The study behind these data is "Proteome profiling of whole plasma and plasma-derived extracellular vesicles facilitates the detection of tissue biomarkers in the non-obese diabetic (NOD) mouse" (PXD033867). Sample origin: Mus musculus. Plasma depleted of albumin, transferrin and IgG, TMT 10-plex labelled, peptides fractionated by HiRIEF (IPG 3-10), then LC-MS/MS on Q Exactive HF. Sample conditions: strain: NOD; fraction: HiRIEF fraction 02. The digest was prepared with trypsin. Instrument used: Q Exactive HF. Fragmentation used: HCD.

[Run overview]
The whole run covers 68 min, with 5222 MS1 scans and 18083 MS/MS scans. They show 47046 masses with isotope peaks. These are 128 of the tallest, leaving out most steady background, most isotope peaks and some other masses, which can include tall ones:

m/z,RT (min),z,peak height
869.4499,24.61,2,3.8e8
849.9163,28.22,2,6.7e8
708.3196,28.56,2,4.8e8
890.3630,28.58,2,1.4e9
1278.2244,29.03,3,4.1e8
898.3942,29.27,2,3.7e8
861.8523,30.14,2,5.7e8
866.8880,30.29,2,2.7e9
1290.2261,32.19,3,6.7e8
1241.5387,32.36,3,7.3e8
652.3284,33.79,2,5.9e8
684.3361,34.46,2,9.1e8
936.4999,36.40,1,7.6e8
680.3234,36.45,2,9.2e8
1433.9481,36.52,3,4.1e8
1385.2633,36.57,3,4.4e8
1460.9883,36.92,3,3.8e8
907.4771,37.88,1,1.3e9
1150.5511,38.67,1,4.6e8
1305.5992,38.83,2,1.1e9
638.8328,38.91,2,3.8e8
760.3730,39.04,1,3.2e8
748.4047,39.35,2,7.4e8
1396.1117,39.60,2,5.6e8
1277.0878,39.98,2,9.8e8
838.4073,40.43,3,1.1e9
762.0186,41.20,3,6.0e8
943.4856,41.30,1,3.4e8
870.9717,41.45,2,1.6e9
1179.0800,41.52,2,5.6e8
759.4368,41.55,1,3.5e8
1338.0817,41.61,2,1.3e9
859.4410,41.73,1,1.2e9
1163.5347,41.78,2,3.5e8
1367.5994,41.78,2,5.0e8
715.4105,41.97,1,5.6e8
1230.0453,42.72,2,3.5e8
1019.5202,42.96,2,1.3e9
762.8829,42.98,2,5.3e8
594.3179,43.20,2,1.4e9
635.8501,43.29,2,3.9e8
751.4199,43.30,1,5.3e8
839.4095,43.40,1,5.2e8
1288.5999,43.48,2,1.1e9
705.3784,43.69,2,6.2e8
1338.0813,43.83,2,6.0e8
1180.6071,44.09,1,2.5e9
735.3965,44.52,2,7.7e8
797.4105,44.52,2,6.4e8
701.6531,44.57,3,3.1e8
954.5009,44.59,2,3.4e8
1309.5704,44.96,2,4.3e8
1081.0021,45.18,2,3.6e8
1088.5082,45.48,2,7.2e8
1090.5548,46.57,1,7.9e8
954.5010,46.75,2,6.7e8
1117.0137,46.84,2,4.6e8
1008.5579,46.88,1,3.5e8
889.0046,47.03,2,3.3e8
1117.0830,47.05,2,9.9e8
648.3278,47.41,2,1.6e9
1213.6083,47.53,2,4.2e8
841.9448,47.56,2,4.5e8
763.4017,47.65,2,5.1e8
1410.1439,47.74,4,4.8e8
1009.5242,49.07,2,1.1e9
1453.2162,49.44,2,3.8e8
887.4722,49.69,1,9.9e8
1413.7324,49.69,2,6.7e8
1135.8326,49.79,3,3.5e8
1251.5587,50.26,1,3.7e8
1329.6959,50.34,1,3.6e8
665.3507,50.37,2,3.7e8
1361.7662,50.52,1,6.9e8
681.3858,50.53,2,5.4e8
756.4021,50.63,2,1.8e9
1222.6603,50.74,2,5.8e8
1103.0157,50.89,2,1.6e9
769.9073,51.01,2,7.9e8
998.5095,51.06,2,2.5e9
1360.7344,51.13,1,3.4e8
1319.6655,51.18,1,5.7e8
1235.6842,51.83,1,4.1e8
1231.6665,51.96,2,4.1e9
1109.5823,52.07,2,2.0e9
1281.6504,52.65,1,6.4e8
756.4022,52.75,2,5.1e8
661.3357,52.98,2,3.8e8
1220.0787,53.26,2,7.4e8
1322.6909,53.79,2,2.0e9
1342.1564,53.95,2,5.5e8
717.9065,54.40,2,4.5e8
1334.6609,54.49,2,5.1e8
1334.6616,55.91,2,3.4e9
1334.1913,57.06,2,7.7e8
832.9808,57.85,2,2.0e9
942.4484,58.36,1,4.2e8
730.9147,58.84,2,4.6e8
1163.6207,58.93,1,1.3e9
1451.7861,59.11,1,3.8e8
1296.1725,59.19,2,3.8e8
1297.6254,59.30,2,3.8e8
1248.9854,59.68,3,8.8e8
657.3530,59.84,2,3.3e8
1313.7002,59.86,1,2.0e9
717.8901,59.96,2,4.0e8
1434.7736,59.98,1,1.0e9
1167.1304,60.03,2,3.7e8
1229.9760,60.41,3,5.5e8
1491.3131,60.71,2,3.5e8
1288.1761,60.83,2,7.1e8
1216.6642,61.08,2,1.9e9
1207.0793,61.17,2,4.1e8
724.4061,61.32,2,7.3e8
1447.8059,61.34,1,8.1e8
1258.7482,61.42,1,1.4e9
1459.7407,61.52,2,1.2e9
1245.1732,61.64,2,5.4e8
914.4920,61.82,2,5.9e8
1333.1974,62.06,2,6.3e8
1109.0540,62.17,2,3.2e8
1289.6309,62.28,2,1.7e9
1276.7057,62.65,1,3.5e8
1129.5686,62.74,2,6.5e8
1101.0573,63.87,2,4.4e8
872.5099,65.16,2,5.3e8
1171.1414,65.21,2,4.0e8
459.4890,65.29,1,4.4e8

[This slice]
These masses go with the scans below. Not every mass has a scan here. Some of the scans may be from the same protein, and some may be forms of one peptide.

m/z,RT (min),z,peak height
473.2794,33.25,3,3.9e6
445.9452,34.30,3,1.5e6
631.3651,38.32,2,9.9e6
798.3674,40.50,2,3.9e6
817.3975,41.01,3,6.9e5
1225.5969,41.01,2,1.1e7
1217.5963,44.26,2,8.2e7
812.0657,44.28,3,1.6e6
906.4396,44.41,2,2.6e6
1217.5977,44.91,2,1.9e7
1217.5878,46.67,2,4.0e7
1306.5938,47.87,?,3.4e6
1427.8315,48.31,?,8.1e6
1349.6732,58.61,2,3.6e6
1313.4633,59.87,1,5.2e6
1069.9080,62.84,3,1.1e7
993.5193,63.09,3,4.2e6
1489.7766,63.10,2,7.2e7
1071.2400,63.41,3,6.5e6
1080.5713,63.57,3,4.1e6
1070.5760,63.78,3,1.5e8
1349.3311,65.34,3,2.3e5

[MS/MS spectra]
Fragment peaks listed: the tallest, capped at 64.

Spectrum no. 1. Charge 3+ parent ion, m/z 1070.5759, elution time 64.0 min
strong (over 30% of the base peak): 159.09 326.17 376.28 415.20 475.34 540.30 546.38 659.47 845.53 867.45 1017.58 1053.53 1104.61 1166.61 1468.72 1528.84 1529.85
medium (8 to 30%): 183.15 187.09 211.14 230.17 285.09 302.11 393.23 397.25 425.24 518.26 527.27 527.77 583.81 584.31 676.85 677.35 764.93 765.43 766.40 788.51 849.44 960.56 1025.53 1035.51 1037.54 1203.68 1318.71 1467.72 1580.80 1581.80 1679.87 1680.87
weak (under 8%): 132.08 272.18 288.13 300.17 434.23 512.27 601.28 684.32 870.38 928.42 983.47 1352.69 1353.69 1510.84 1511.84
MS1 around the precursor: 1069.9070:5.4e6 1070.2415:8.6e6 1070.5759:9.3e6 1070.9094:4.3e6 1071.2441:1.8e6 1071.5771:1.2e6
Possible peptides: {"[+229.1629]-YFPETWIWDLVPLDVSGDGELAVK[+229.1629] selected as M+2": 0.99}
From: Pregnancy zone protein (Pzp, Q61838)
Labelled peaks: 159.09 is W immonium | 183.15 is int PL-CO | 211.14 is int PL | 230.17 is whole tag | 272.18 is int WI-CO | 288.13 is int TW | 300.17 is int WI | 302.11 is int WD | 326.17 is int PLD | 376.28 is y1 | 393.23 is b1 | 415.20 is int IWD | 425.24 is int DLVP | 475.34 is y2 | 512.27 is int PLDVS | 540.30 is b2 | 546.38 is y3 | 601.28 is int WIWD | 659.47 is y4 | 764.93 is y13^2+ | 765.43 is y13^2+ 13C | 766.40 is b4 | 788.51 is y5 | 845.53 is y6 | 849.44 is b5-H2O | 867.45 is b5 | 960.56 is y7 | 1017.58 is y8 | 1025.53 is a6 | 1035.51 is b6-H2O | 1053.53 is b6 | 1104.61 is y9 | 1166.61 is b7 | 1203.68 is y10 | 1318.71 is y11 | 1352.69 is b8 | 1353.69 is b8 13C | 1467.72 is b9 | 1468.72 is b9 13C | 1510.84 is y13-H2O | 1511.84 is y13-H2O 13C | 1528.84 is y13 | 1529.85 is y13 13C | 1580.80 is b10 | 1581.80 is b10 13C | 1679.87 is b11 | 1680.87 is b11 13C

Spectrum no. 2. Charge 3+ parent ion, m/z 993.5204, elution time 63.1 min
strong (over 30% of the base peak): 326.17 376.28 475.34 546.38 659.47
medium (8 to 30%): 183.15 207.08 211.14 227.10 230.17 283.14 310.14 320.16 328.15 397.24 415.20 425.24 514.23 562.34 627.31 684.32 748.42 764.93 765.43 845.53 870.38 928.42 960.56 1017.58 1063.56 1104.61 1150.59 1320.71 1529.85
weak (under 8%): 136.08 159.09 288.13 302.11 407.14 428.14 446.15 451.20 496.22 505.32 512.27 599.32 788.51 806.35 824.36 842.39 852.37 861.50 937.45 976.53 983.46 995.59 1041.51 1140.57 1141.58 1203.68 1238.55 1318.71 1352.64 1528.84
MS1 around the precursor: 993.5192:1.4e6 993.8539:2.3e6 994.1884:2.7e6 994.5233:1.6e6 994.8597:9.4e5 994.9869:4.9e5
Possible peptides: {"YFPETWIWDLVPLDVSGDGELAVK[+229.1629]": 0.99}
From: Pregnancy zone protein (Pzp, Q61838)
Labelled peaks: 136.08 is Y immonium | 159.09 is W immonium | 183.15 is int PL-CO | 211.14 is int PL | 227.10 is int PE | 230.17 is whole tag | 283.14 is a2 | 288.13 is int TW | 302.11 is int WD | 310.14 is int PET-H2O | 326.17 is int PLD | 328.15 is int PET | 376.28 is y1 | 415.20 is int IWD | 425.24 is int DLVP | 475.34 is y2 | 512.27 is int PLDVS | 514.23 is int PETW | 546.38 is y3 | 627.31 is int PETWI | 659.47 is y4 | 764.93 is y13^2+ | 765.43 is y13^2+ 13C | 788.51 is y5 | 806.35 is b6-H2O | 824.36 is b6 | 845.53 is y6 | 937.45 is b7 | 960.56 is y7 | 1017.58 is y8 | 1104.61 is y9 | 1203.68 is y10 | 1238.55 is b9 | 1318.71 is y11 | 1528.84 is y13 | 1529.85 is y13 13C

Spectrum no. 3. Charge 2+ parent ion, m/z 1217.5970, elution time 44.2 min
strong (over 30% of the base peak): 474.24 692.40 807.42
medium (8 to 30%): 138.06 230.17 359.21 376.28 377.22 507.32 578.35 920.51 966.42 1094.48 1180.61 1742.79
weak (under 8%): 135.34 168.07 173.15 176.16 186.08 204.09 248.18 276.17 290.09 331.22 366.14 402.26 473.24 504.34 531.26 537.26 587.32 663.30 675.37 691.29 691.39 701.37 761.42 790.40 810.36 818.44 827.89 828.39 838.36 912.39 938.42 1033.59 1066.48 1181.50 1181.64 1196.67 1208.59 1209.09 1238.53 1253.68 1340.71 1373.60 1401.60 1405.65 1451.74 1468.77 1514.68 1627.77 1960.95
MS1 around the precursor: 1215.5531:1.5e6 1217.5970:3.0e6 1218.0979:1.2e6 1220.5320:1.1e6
Possible peptides: {"[+229.1629]-EN[+0.9840]GC[+57.0215]FQQSGYLLN[+0.9840]NAMK[+229.1629]": 0.99}
From: Pregnancy zone protein (Pzp, Q61838)
Labelled peaks: 230.17 is whole tag | 331.22 is a1 | 359.21 is b1 | 376.28 is y1 | 474.24 is b2 | 507.32 is y2 | 531.26 is b3 | 578.35 is y3 | 663.30 is a4 | 675.37 is y4-NH3 | 691.29 is b4 | 692.40 is y4 | 790.40 is y5-NH3 | 807.42 is y5 | 810.36 is a5 | 838.36 is b5 | 920.51 is y6 | 938.42 is a6 | 966.42 is b6 | 1033.59 is y7 | 1066.48 is a7 | 1094.48 is b7 | 1181.50 is b8 | 1196.67 is y8 | 1208.59 is precursor-H2O^2+ | 1209.09 is precursor-NH3^2+ | 1238.53 is b9 | 1253.68 is y9 | 1340.71 is y10 | 1373.60 is a10 | 1401.60 is b10 | 1451.74 is y11-NH3 | 1468.77 is y11 | 1514.68 is b11 | 1627.77 is b12 | 1742.79 is b13 | 1960.95 is y15

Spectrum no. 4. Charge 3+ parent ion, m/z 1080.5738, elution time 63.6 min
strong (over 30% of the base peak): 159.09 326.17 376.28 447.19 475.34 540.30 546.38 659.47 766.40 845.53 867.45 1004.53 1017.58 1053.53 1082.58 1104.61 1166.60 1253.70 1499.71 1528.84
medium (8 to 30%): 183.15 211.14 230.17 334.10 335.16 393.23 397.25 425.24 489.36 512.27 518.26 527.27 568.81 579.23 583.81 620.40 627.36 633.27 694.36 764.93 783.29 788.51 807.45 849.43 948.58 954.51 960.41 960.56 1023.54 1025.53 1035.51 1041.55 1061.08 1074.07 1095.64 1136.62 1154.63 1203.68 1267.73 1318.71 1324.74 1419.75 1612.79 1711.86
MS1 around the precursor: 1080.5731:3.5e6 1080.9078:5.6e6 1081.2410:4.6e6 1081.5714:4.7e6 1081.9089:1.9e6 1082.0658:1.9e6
Relative to scan 2, this peptide measures about 261.16 Da heavier. Shared peaks include scan 2's y6, y7, y8, y9, y10, y11, y13 and y13^2+. Shifted by that mass: scan 2's b9 to 1499.71.
Possible peptides: {"[+229.1629]-YFPETWIW[+31.9898]DLVPLDVSGDGELAVK[+229.1629]": 0.90}
From: Pregnancy zone protein (Pzp, Q61838)
Labelled peaks: 159.09 is W immonium | 183.15 is int PL-CO | 211.14 is int PL | 230.17 is whole tag | 326.17 is int PLD | 334.10 is int W[+31.9898]D | 376.28 is y1 | 393.23 is b1 | 425.24 is int DLVP | 447.19 is int IW[+31.9898]D | 475.34 is y2 | 512.27 is int PLDVS | 540.30 is b2 | 546.38 is y3 | 633.27 is int WIW[+31.9898]D | 659.47 is y4 | 764.93 is y13^2+ | 766.40 is b4 | 788.51 is y5 | 845.53 is y6 | 849.43 is b5-H2O | 867.45 is b5 | 960.56 is y7 | 1017.58 is y8 | 1025.53 is a6 | 1035.51 is b6-H2O | 1053.53 is b6 | 1104.61 is y9 | 1203.68 is y10 | 1318.71 is y11 | 1499.71 is b9 | 1528.84 is y13 | 1612.79 is b10 | 1711.86 is b11

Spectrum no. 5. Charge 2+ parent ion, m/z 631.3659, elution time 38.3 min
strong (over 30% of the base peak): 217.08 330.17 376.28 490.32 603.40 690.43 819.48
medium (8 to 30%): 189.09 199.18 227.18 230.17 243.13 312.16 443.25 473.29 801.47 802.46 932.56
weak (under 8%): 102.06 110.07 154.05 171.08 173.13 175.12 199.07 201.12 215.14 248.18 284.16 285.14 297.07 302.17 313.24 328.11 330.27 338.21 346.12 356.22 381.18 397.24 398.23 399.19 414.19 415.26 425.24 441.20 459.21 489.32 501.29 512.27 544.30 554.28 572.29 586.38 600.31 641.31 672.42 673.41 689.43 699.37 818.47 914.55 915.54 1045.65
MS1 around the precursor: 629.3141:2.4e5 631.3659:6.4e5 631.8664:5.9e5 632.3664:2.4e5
Possible peptides: {"SELLESLNK[+229.1629]": 0.99}
From: Pregnancy zone protein (Pzp, Q61838)
Labelled peaks: 102.06 is E immonium | 173.13 is int SL-CO | 189.09 is a2 | 199.07 is b2-H2O | 199.18 is int LL-CO | 201.12 is int SL | 215.14 is int EL-CO | 217.08 is b2 | 227.18 is int LL | 230.17 is whole tag | 243.13 is int EL | 302.17 is a3 | 312.16 is b3-H2O | 330.17 is b3 | 338.21 is int ELL-H2O | 356.22 is int ELL | 376.28 is y1 | 415.26 is a4 | 425.24 is b4-H2O | 443.25 is b4 | 473.29 is y2-NH3 | 490.32 is y2 | 544.30 is a5 | 554.28 is b5-H2O | 572.29 is b5 | 586.38 is y3-NH3 | 603.40 is y3 | 641.31 is b6-H2O | 672.42 is y4-H2O | 673.41 is y4-NH3 | 690.43 is y4 | 801.47 is y5-H2O | 819.48 is y5 | 914.55 is y6-H2O | 915.54 is y6-NH3 | 932.56 is y6 | 1045.65 is y7

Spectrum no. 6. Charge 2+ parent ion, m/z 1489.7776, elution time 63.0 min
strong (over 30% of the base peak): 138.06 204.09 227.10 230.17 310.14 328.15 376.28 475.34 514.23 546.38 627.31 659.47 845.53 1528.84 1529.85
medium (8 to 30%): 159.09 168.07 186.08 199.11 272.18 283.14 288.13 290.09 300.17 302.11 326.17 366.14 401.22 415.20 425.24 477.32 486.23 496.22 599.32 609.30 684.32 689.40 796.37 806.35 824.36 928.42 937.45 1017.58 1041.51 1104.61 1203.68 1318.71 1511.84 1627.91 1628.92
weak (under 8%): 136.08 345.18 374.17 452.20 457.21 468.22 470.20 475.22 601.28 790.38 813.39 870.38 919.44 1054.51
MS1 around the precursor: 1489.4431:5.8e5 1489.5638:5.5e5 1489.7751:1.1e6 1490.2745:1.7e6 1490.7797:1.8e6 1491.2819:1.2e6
The same neutral mass as scan 2, at another charge and at about the same time. The peaks in common include that scan's y3, y4, y6, y8, y9, y10, y11 and y13.
Possible peptides: {"YFPETWIWDLVPLDVSGDGELAVK[+229.1629]": 0.99}
From: Pregnancy zone protein (Pzp, Q61838)
Labelled peaks: 136.08 is Y immonium | 159.09 is W immonium | 230.17 is whole tag | 283.14 is a2 | 310.14 is int PET-H2O | 326.17 is int PLD | 328.15 is int PET | 374.17 is int FPE | 376.28 is y1 | 401.22 is int TWI | 415.20 is int IWD | 425.24 is int DLVP | 475.22 is int FPET | 475.34 is y2 | 514.23 is int PETW | 546.38 is y3 | 601.28 is int WIWD | 627.31 is int PETWI | 659.47 is y4 | 796.37 is a6 | 806.35 is b6-H2O | 813.39 is int PETWIW | 824.36 is b6 | 845.53 is y6 | 919.44 is b7-H2O | 937.45 is b7 | 1017.58 is y8 | 1104.61 is y9 | 1203.68 is y10 | 1318.71 is y11 | 1528.84 is y13 | 1529.85 is y13 13C | 1627.91 is y14 | 1628.92 is y14 13C

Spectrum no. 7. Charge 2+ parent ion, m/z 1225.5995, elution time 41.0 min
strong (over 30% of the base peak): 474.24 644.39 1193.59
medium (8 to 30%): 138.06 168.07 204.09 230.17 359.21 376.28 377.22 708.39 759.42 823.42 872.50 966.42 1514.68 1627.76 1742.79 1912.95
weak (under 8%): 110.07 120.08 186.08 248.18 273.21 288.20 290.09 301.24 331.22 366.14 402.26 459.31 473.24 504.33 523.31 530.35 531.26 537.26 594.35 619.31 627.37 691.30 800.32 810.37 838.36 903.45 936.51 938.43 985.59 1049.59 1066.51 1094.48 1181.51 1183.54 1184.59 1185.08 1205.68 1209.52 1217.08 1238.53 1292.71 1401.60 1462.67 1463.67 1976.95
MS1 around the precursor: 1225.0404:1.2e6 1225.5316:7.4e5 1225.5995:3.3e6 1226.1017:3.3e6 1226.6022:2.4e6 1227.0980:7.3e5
Compared with scan 3, the neutral mass is about 16.01 Da heavier. Recurring here: that scan's b7, b8, b9, b10, b11, b12, b13 and y1. Shifted by that mass: that scan's y2 to 523.31, y3 to 594.35, y4 to 708.39, y5 to 823.42, y6 to 936.51.
Possible peptides: {"[+229.1629]-EN[+0.9840]GC[+57.0215]FQQSGYLLN[+0.9840]NAM[+15.9949]K[+229.1629]": 0.90}
From: Pregnancy zone protein (Pzp, Q61838)
Labelled peaks: 120.08 is F immonium | 230.17 is whole tag | 331.22 is a1 | 359.21 is b1 | 376.28 is y1 | 459.31 is y2-CH4SO | 474.24 is b2 | 523.31 is y2 | 530.35 is y3-CH4SO | 531.26 is b3 | 594.35 is y3 | 644.39 is y4-CH4SO | 691.30 is b4 | 708.39 is y4 | 759.42 is y5-CH4SO | 810.37 is a5 | 823.42 is y5 | 838.36 is b5 | 872.50 is y6-CH4SO | 936.51 is y6 | 938.43 is a6 | 966.42 is b6 | 985.59 is y7-CH4SO | 1049.59 is y7 | 1094.48 is b7 | 1181.51 is b8 | 1193.59 is precursor-CH4SO^2+ | 1205.68 is y9-CH4SO | 1217.08 is precursor-NH3^2+ | 1238.53 is b9 | 1292.71 is y10-CH4SO | 1401.60 is b10 | 1514.68 is b11 | 1627.76 is b12 | 1742.79 is b13 | 1912.95 is y15-CH4SO | 1976.95 is y15

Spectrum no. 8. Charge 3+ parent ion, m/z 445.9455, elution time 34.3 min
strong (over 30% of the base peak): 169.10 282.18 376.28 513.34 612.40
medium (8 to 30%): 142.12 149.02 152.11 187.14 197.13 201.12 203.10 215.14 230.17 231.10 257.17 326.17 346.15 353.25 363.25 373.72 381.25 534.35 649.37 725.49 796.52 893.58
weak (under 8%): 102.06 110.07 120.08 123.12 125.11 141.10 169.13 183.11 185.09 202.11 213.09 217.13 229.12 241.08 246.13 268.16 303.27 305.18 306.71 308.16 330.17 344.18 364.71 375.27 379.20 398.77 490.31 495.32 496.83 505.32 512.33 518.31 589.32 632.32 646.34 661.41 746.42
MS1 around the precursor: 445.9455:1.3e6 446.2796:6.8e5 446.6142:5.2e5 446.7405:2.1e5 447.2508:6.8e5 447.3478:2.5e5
Possible peptides: {"LTEVPALVHK[+229.1629]": 0.99}
From: Pregnancy zone protein (Pzp, Q61838)
Labelled peaks: 102.06 is E immonium | 110.07 is H immonium | 141.10 is int PA-CO | 169.10 is int PA | 187.14 is a2 | 197.13 is b2-H2O | 201.12 is int EV-CO | 203.10 is int TE-CO | 213.09 is int TE-H2O | 215.14 is b2 | 229.12 is int EV | 230.17 is whole tag | 231.10 is int TE | 257.17 is y2^2+ | 268.16 is int VPA | 282.18 is int PAL | 306.71 is y3^2+ | 326.17 is b3-H2O | 330.17 is int TEV | 344.18 is b3 | 363.25 is y4^2+ | 376.28 is y1 | 381.25 is int VPAL | 398.77 is y5^2+ | 495.32 is y2-H2O | 496.83 is y7^2+ | 513.34 is y2 | 518.31 is int PALVH | 612.40 is y3 | 725.49 is y4 | 796.52 is y5 | 893.58 is y6

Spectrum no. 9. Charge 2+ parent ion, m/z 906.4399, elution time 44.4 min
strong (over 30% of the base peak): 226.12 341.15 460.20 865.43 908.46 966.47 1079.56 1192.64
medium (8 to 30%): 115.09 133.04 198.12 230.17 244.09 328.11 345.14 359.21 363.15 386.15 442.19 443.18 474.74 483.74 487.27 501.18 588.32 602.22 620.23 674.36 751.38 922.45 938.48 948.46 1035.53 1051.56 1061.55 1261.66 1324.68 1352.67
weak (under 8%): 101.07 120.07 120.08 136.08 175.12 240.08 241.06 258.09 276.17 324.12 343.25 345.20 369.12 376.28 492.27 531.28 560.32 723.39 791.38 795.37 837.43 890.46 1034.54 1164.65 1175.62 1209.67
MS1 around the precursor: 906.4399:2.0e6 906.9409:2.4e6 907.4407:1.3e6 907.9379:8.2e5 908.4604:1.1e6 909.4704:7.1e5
Possible peptides: {"[+229.1629]-EQTYNTLLC[+57.0215]PQDT": 0.99}
From: Pregnancy zone protein (Pzp, Q61838)
Labelled peaks: 101.07 is Q immonium | 120.07 is y1 | 133.04 is C(cam) immonium | 136.08 is Y immonium | 198.12 is int PQ-CO | 226.12 is int PQ | 230.17 is whole tag | 244.09 is int QD | 258.09 is int C[+57.0215]P | 341.15 is int PQD | 345.14 is y3-H2O | 359.21 is b1 | 363.15 is y3 | 386.15 is int C[+57.0215]PQ | 442.19 is y4-H2O | 443.18 is y4-NH3 | 460.20 is y4 | 487.27 is b2 | 501.18 is int C[+57.0215]PQD | 560.32 is a3 | 588.32 is b3 | 602.22 is y5-H2O | 620.23 is y5 | 723.39 is a4 | 751.38 is b4 | 837.43 is a5 | 865.43 is b5 | 938.48 is a6 | 948.46 is b6-H2O | 966.47 is b6 | 1051.56 is a7 | 1061.55 is b7-H2O | 1079.56 is b7 | 1164.65 is a8 | 1175.62 is b8-NH3 | 1192.64 is b8 | 1324.68 is a9 | 1352.67 is b9

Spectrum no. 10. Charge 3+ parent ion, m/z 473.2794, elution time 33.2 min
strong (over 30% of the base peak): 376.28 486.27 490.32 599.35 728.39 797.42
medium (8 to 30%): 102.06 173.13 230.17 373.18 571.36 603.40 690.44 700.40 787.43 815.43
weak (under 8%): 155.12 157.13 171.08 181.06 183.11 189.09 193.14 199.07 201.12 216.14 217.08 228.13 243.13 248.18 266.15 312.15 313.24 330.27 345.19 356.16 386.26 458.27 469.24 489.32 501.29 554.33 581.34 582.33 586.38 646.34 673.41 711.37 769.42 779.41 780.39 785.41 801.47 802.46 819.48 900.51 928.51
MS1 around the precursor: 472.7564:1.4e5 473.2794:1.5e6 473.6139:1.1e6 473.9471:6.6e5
Relative to scan 5, the neutral mass is about 156.10 Da heavier. The peaks in common include scan 5's y1, y2, y3, y4 and y5. Moved by the same mass: that scan's b2 to 373.18 (b3 here), b3 to 486.27 (b4 here), b4 to 599.35 (b5 here), b5 to 728.39 (b6 here).
Possible peptides: {"RSELLESLNK[+229.1629]": 0.99}
From: Pregnancy zone protein (Pzp, Q61838)
Labelled peaks: 102.06 is E immonium | 173.13 is int SL-CO | 183.11 is int SL-H2O | 189.09 is int SE-CO | 199.07 is int SE-H2O | 201.12 is int SL | 216.14 is a2 | 217.08 is int SE | 228.13 is int LN | 230.17 is whole tag | 243.13 is int EL | 345.19 is a3 | 356.16 is b3-NH3 | 373.18 is b3 | 376.28 is y1 | 458.27 is y6-NH3^2+ | 469.24 is b4-NH3 | 486.27 is b4 | 490.32 is y2 | 571.36 is a5 | 581.34 is b5-H2O | 582.33 is b5-NH3 | 586.38 is y3-NH3 | 599.35 is b5 | 603.40 is y3 | 673.41 is y4-NH3 | 690.44 is y4 | 700.40 is a6 | 711.37 is b6-NH3 | 728.39 is b6 | 787.43 is a7 | 797.42 is b7-H2O | 801.47 is y5-H2O | 815.43 is b7 | 819.48 is y5 | 900.51 is a8 | 928.51 is b8

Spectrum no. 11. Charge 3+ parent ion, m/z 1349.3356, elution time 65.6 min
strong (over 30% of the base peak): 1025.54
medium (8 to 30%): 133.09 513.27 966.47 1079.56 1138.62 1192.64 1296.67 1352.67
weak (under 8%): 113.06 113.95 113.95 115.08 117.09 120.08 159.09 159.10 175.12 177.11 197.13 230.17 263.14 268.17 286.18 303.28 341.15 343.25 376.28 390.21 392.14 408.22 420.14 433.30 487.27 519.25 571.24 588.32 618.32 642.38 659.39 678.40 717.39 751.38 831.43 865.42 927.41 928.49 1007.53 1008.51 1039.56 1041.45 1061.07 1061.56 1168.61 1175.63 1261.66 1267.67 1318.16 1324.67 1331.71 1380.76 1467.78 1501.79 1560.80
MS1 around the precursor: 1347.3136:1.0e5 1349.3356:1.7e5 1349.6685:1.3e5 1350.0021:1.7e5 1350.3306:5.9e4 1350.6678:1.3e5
Relative to scan 9, this peptide measures about 2234.12 Da heavier. Recurring here: scan 9's b2, b3, b4, b5, b6, b7, b8 and b9.
Possible peptides: {"[+229.1629]-EQTYNTLLC[+57.0215]PQDTELQDNWSLELPPNVVEGSAR": 0.99}
From: Pregnancy zone protein (Pzp, Q61838)
Labelled peaks: 159.09 is W immonium | 175.12 is y1 | 230.17 is whole tag | 341.15 is int PQD | 390.21 is y4 | 408.22 is int PPNV | 487.27 is b2 | 513.27 is y10^2+ | 519.25 is y5 | 571.24 is int PQDTE | 588.32 is b3 | 618.32 is y6 | 717.39 is y7 | 751.38 is b4 | 831.43 is y8 | 865.42 is b5 | 928.49 is y9 | 966.47 is b6 | 1007.53 is y10-H2O | 1008.51 is y10-NH3 | 1025.54 is y10 | 1079.56 is b7 | 1138.62 is y11 | 1192.64 is b8 | 1267.67 is y12 | 1324.67 is a9 | 1352.67 is b9 | 1380.76 is y13 | 1467.78 is y14

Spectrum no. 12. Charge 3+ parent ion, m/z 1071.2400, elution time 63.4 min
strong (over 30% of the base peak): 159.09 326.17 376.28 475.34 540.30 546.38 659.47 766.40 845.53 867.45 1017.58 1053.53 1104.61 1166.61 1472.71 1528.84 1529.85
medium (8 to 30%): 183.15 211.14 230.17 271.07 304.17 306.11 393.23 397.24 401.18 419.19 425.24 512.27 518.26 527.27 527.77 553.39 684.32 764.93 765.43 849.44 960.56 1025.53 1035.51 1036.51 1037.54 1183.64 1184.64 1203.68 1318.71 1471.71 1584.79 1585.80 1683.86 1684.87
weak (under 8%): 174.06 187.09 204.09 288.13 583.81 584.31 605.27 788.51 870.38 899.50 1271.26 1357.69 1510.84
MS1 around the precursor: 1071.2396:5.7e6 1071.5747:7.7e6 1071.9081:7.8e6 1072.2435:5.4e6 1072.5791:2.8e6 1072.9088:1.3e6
Relative to scan 6, the neutral mass is about 233.16 Da heavier. Recurring here: scan 6's y3, y4, y6, y8, y9, y10, y11 and y13.
Possible peptides: {"[+229.1629]-YFPETWIW[+3.9949]DLVPLDVSGDGELAVK[+229.1629]": 0.90}
From: Pregnancy zone protein (Pzp, Q61838)
Labelled peaks: 159.09 is W immonium | 183.15 is int PL-CO | 211.14 is int PL | 230.17 is whole tag | 288.13 is int TW | 304.17 is int IW[+3.9949] | 306.11 is int W[+3.9949]D | 326.17 is int PLD | 376.28 is y1 | 393.23 is b1 | 419.19 is int IW[+3.9949]D | 425.24 is int DLVP | 475.34 is y2 | 512.27 is int PLDVS | 518.26 is int W[+3.9949]DLV | 540.30 is b2 | 546.38 is y3 | 605.27 is int WIW[+3.9949]D | 659.47 is y4 | 764.93 is y13^2+ | 765.43 is y13^2+ 13C | 766.40 is b4 | 788.51 is y5 | 845.53 is y6 | 849.44 is b5-H2O | 867.45 is b5 | 960.56 is y7 | 1017.58 is y8 | 1025.53 is a6 | 1035.51 is b6-H2O | 1036.51 is b6-H2O 13C | 1053.53 is b6 | 1104.61 is y9 | 1166.61 is b7 | 1203.68 is y10 | 1318.71 is y11 | 1471.71 is b9 | 1472.71 is b9 13C | 1510.84 is y13-H2O | 1528.84 is y13 | 1529.85 is y13 13C | 1584.79 is b10 | 1585.80 is b10 13C | 1683.86 is b11 | 1684.87 is b11 13C

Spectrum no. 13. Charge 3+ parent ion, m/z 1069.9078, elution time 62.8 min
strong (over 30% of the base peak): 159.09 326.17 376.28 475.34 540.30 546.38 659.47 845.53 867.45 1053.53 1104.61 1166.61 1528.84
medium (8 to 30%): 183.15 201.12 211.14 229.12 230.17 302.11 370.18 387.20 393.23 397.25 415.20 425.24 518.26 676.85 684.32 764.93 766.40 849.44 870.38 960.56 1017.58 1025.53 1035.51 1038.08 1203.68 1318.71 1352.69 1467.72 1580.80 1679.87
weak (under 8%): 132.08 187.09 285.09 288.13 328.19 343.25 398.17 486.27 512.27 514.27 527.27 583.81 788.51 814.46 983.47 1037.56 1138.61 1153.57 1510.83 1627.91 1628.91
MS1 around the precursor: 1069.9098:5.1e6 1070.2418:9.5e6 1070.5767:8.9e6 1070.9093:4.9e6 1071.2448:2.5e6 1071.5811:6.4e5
Against scan 6, the neutral mass is about 229.16 Da heavier. The peaks in common include that scan's y4, y6, y8, y9, y10, y11, y13 and y14. Shifted by that mass: that scan's b6 to 1053.53, b7 to 1166.61.
Possible peptides: {"[+229.1629]-YFPETWIWDLVPLDVSGDGELAVK[+229.1629]": 0.99}
From: Pregnancy zone protein (Pzp, Q61838)
Labelled peaks: 159.09 is W immonium | 183.15 is int PL-CO | 201.12 is int DL-CO | 211.14 is int PL | 229.12 is int DL | 230.17 is whole tag | 288.13 is int TW | 302.11 is int WD | 326.17 is int PLD | 328.19 is int DLV | 376.28 is y1 | 393.23 is b1 | 415.20 is int IWD | 425.24 is int DLVP | 475.34 is y2 | 512.27 is int PLDVS | 514.27 is int WDLV | 540.30 is b2 | 546.38 is y3 | 659.47 is y4 | 764.93 is y13^2+ | 766.40 is b4 | 788.51 is y5 | 814.46 is y14^2+ | 845.53 is y6 | 849.44 is b5-H2O | 867.45 is b5 | 960.56 is y7 | 1017.58 is y8 | 1025.53 is a6 | 1035.51 is b6-H2O | 1053.53 is b6 | 1104.61 is y9 | 1138.61 is a7 | 1166.61 is b7 | 1203.68 is y10 | 1318.71 is y11 | 1352.69 is b8 | 1467.72 is b9 | 1510.83 is y13-H2O | 1528.84 is y13 | 1580.80 is b10 | 1627.91 is y14 | 1628.91 is y14 13C | 1679.87 is b11

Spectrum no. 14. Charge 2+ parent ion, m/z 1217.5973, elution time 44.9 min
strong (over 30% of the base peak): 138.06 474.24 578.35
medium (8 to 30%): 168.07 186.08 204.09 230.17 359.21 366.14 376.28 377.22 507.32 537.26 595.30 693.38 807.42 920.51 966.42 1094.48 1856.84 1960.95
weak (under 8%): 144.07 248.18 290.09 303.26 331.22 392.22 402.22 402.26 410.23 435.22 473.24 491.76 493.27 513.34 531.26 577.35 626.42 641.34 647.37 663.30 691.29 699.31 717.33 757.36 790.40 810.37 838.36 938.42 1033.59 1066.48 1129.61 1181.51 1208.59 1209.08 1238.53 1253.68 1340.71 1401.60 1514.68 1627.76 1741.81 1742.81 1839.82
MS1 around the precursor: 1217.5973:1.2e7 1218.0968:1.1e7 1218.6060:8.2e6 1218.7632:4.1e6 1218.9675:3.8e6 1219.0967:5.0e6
The same precursor as scan 3. A modification may sit on another residue here, which would move the fragments between the two sites. Recurring here: scan 3's y2, y3, y5, y6, y7, y9, y10 and y15.
Possible peptides: {"[+229.1629]-EN[+0.9840]GC[+57.0215]FQQSGYLLNN[+0.9840]AMK[+229.1629]": 0.99}
From: Pregnancy zone protein (Pzp, Q61838)
Labelled peaks: 230.17 is whole tag | 331.22 is a1 | 359.21 is b1 | 376.28 is y1 | 474.24 is b2 | 507.32 is y2 | 531.26 is b3 | 578.35 is y3 | 663.30 is a4 | 691.29 is b4 | 693.38 is y4 | 790.40 is y5-NH3 | 807.42 is y5 | 810.37 is a5 | 838.36 is b5 | 920.51 is y6 | 938.42 is a6 | 966.42 is b6 | 1033.59 is y7 | 1066.48 is a7 | 1094.48 is b7 | 1181.51 is b8 | 1208.59 is precursor-H2O^2+ | 1209.08 is precursor-NH3^2+ | 1238.53 is b9 | 1253.68 is y9 | 1340.71 is y10 | 1401.60 is b10 | 1514.68 is b11 | 1627.76 is b12 | 1741.81 is b13 | 1742.81 is b13 13C | 1839.82 is b14-NH3 | 1856.84 is b14 | 1960.95 is y15

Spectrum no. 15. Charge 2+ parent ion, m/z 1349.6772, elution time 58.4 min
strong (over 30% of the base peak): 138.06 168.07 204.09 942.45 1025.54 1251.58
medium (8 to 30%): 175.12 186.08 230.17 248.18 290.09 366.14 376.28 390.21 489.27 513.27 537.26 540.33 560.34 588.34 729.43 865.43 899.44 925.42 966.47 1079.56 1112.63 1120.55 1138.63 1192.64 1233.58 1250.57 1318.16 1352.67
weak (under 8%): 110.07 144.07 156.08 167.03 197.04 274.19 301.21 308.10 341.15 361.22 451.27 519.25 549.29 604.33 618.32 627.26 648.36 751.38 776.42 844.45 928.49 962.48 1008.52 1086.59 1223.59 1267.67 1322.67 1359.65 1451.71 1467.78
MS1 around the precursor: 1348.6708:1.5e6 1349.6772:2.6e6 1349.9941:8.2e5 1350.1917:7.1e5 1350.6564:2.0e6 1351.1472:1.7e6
Against scan 11, the neutral mass is about 1347.65 Da lighter. The peaks in common include scan 11's y4, y5, y6, y9, y10, y11, y12 and y14.
Possible peptides: {"[+229.1629]-DTELQDNWSLELPPNVVEGSAR": 0.90}
From: Pregnancy zone protein (Pzp, Q61838)
Labelled peaks: 175.12 is y1 | 230.17 is whole tag | 390.21 is y4 | 519.25 is y5 | 618.32 is y6 | 928.49 is y9 | 1008.52 is y10-NH3 | 1025.54 is y10 | 1138.63 is y11 | 1267.67 is y12 | 1467.78 is y14

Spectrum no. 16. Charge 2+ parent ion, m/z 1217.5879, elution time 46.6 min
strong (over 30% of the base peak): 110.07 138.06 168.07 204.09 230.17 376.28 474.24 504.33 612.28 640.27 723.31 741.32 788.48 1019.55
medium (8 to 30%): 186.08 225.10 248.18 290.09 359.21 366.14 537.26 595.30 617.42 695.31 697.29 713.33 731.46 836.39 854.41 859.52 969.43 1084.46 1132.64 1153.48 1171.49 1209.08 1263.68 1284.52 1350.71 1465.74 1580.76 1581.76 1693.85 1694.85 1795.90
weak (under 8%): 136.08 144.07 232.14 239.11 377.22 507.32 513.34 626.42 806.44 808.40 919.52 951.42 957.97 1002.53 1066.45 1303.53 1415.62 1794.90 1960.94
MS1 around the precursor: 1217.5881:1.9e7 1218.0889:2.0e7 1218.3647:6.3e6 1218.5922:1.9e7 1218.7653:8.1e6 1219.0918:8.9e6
Possible peptides: {"[+229.1629]-EN[+0.9840]GC[+57.0215]FQ[+0.9840]QSGYLLNNAMK[+229.1629]": 0.20, "[+229.1629]-EN[+0.9840]GC[+57.0215]FQQ[+0.9840]SGYLLNNAMK[+229.1629]": 0.15}
The site of the modification is ambiguous.
From: Pregnancy zone protein (Pzp, Q61838), if the peptide is right
Labelled peaks (best match): 136.08 is Y immonium | 230.17 is whole tag | 359.21 is b1 | 376.28 is y1 | 474.24 is b2 | 507.32 is y2 | 806.44 is y5 | 919.52 is y6 | 1209.08 is precursor-NH3^2+ | 1960.94 is y15

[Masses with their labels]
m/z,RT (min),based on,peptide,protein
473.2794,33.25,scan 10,RSELLESLNK[+229.1629],Pzp
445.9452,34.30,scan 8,LTEVPALVHK[+229.1629],Pzp
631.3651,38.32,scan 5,SELLESLNK[+229.1629],Pzp
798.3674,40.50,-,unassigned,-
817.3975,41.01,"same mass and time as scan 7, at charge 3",[+229.1629]-EN[+0.9840]GC[+57.0215]FQQSGYLLN[+0.9840]NAM[+15.9949]K[+229.1629],Pzp
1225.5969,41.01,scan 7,[+229.1629]-EN[+0.9840]GC[+57.0215]FQQSGYLLN[+0.9840]NAM[+15.9949]K[+229.1629],Pzp
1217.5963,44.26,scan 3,[+229.1629]-EN[+0.9840]GC[+57.0215]FQQSGYLLN[+0.9840]NAMK[+229.1629],Pzp
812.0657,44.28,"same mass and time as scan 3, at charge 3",[+229.1629]-EN[+0.9840]GC[+57.0215]FQQSGYLLN[+0.9840]NAMK[+229.1629],Pzp
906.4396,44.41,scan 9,[+229.1629]-EQTYNTLLC[+57.0215]PQDT,Pzp
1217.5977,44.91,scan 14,[+229.1629]-EN[+0.9840]GC[+57.0215]FQQSGYLLNN[+0.9840]AMK[+229.1629],Pzp
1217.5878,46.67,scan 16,[+229.1629]-EN[+0.9840]GC[+57.0215]FQ[+0.9840]QSGYLLNNAMK[+229.1629] (only a guess),"Pzp, if the peptide is right"
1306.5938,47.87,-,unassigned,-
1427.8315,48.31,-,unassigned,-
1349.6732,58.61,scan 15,[+229.1629]-DTELQDNWSLELPPNVVEGSAR,Pzp
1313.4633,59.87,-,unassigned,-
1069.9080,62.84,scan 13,[+229.1629]-YFPETWIWDLVPLDVSGDGELAVK[+229.1629],Pzp
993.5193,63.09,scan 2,YFPETWIWDLVPLDVSGDGELAVK[+229.1629],Pzp
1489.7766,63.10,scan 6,YFPETWIWDLVPLDVSGDGELAVK[+229.1629],Pzp
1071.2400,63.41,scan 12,[+229.1629]-YFPETWIW[+3.9949]DLVPLDVSGDGELAVK[+229.1629],Pzp
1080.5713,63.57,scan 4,[+229.1629]-YFPETWIW[+31.9898]DLVPLDVSGDGELAVK[+229.1629],Pzp
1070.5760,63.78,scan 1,[+229.1629]-YFPETWIWDLVPLDVSGDGELAVK[+229.1629] selected as M+2,Pzp
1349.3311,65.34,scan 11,[+229.1629]-EQTYNTLLC[+57.0215]PQDTELQDNWSLELPPNVVEGSAR,Pzp

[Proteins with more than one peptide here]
- Scans 1, 2, 3, 4, 5, 6, 7, 8, 9, 10, 11, 12, 13, 14 and 15: 8 peptides of Pregnancy zone protein (Pzp, Q61838). These scans cover residues 746-769, 899-908, 925-957, 1089-1105 and 1175-1184 of its 1495 residues. Scan 16 may belong here too.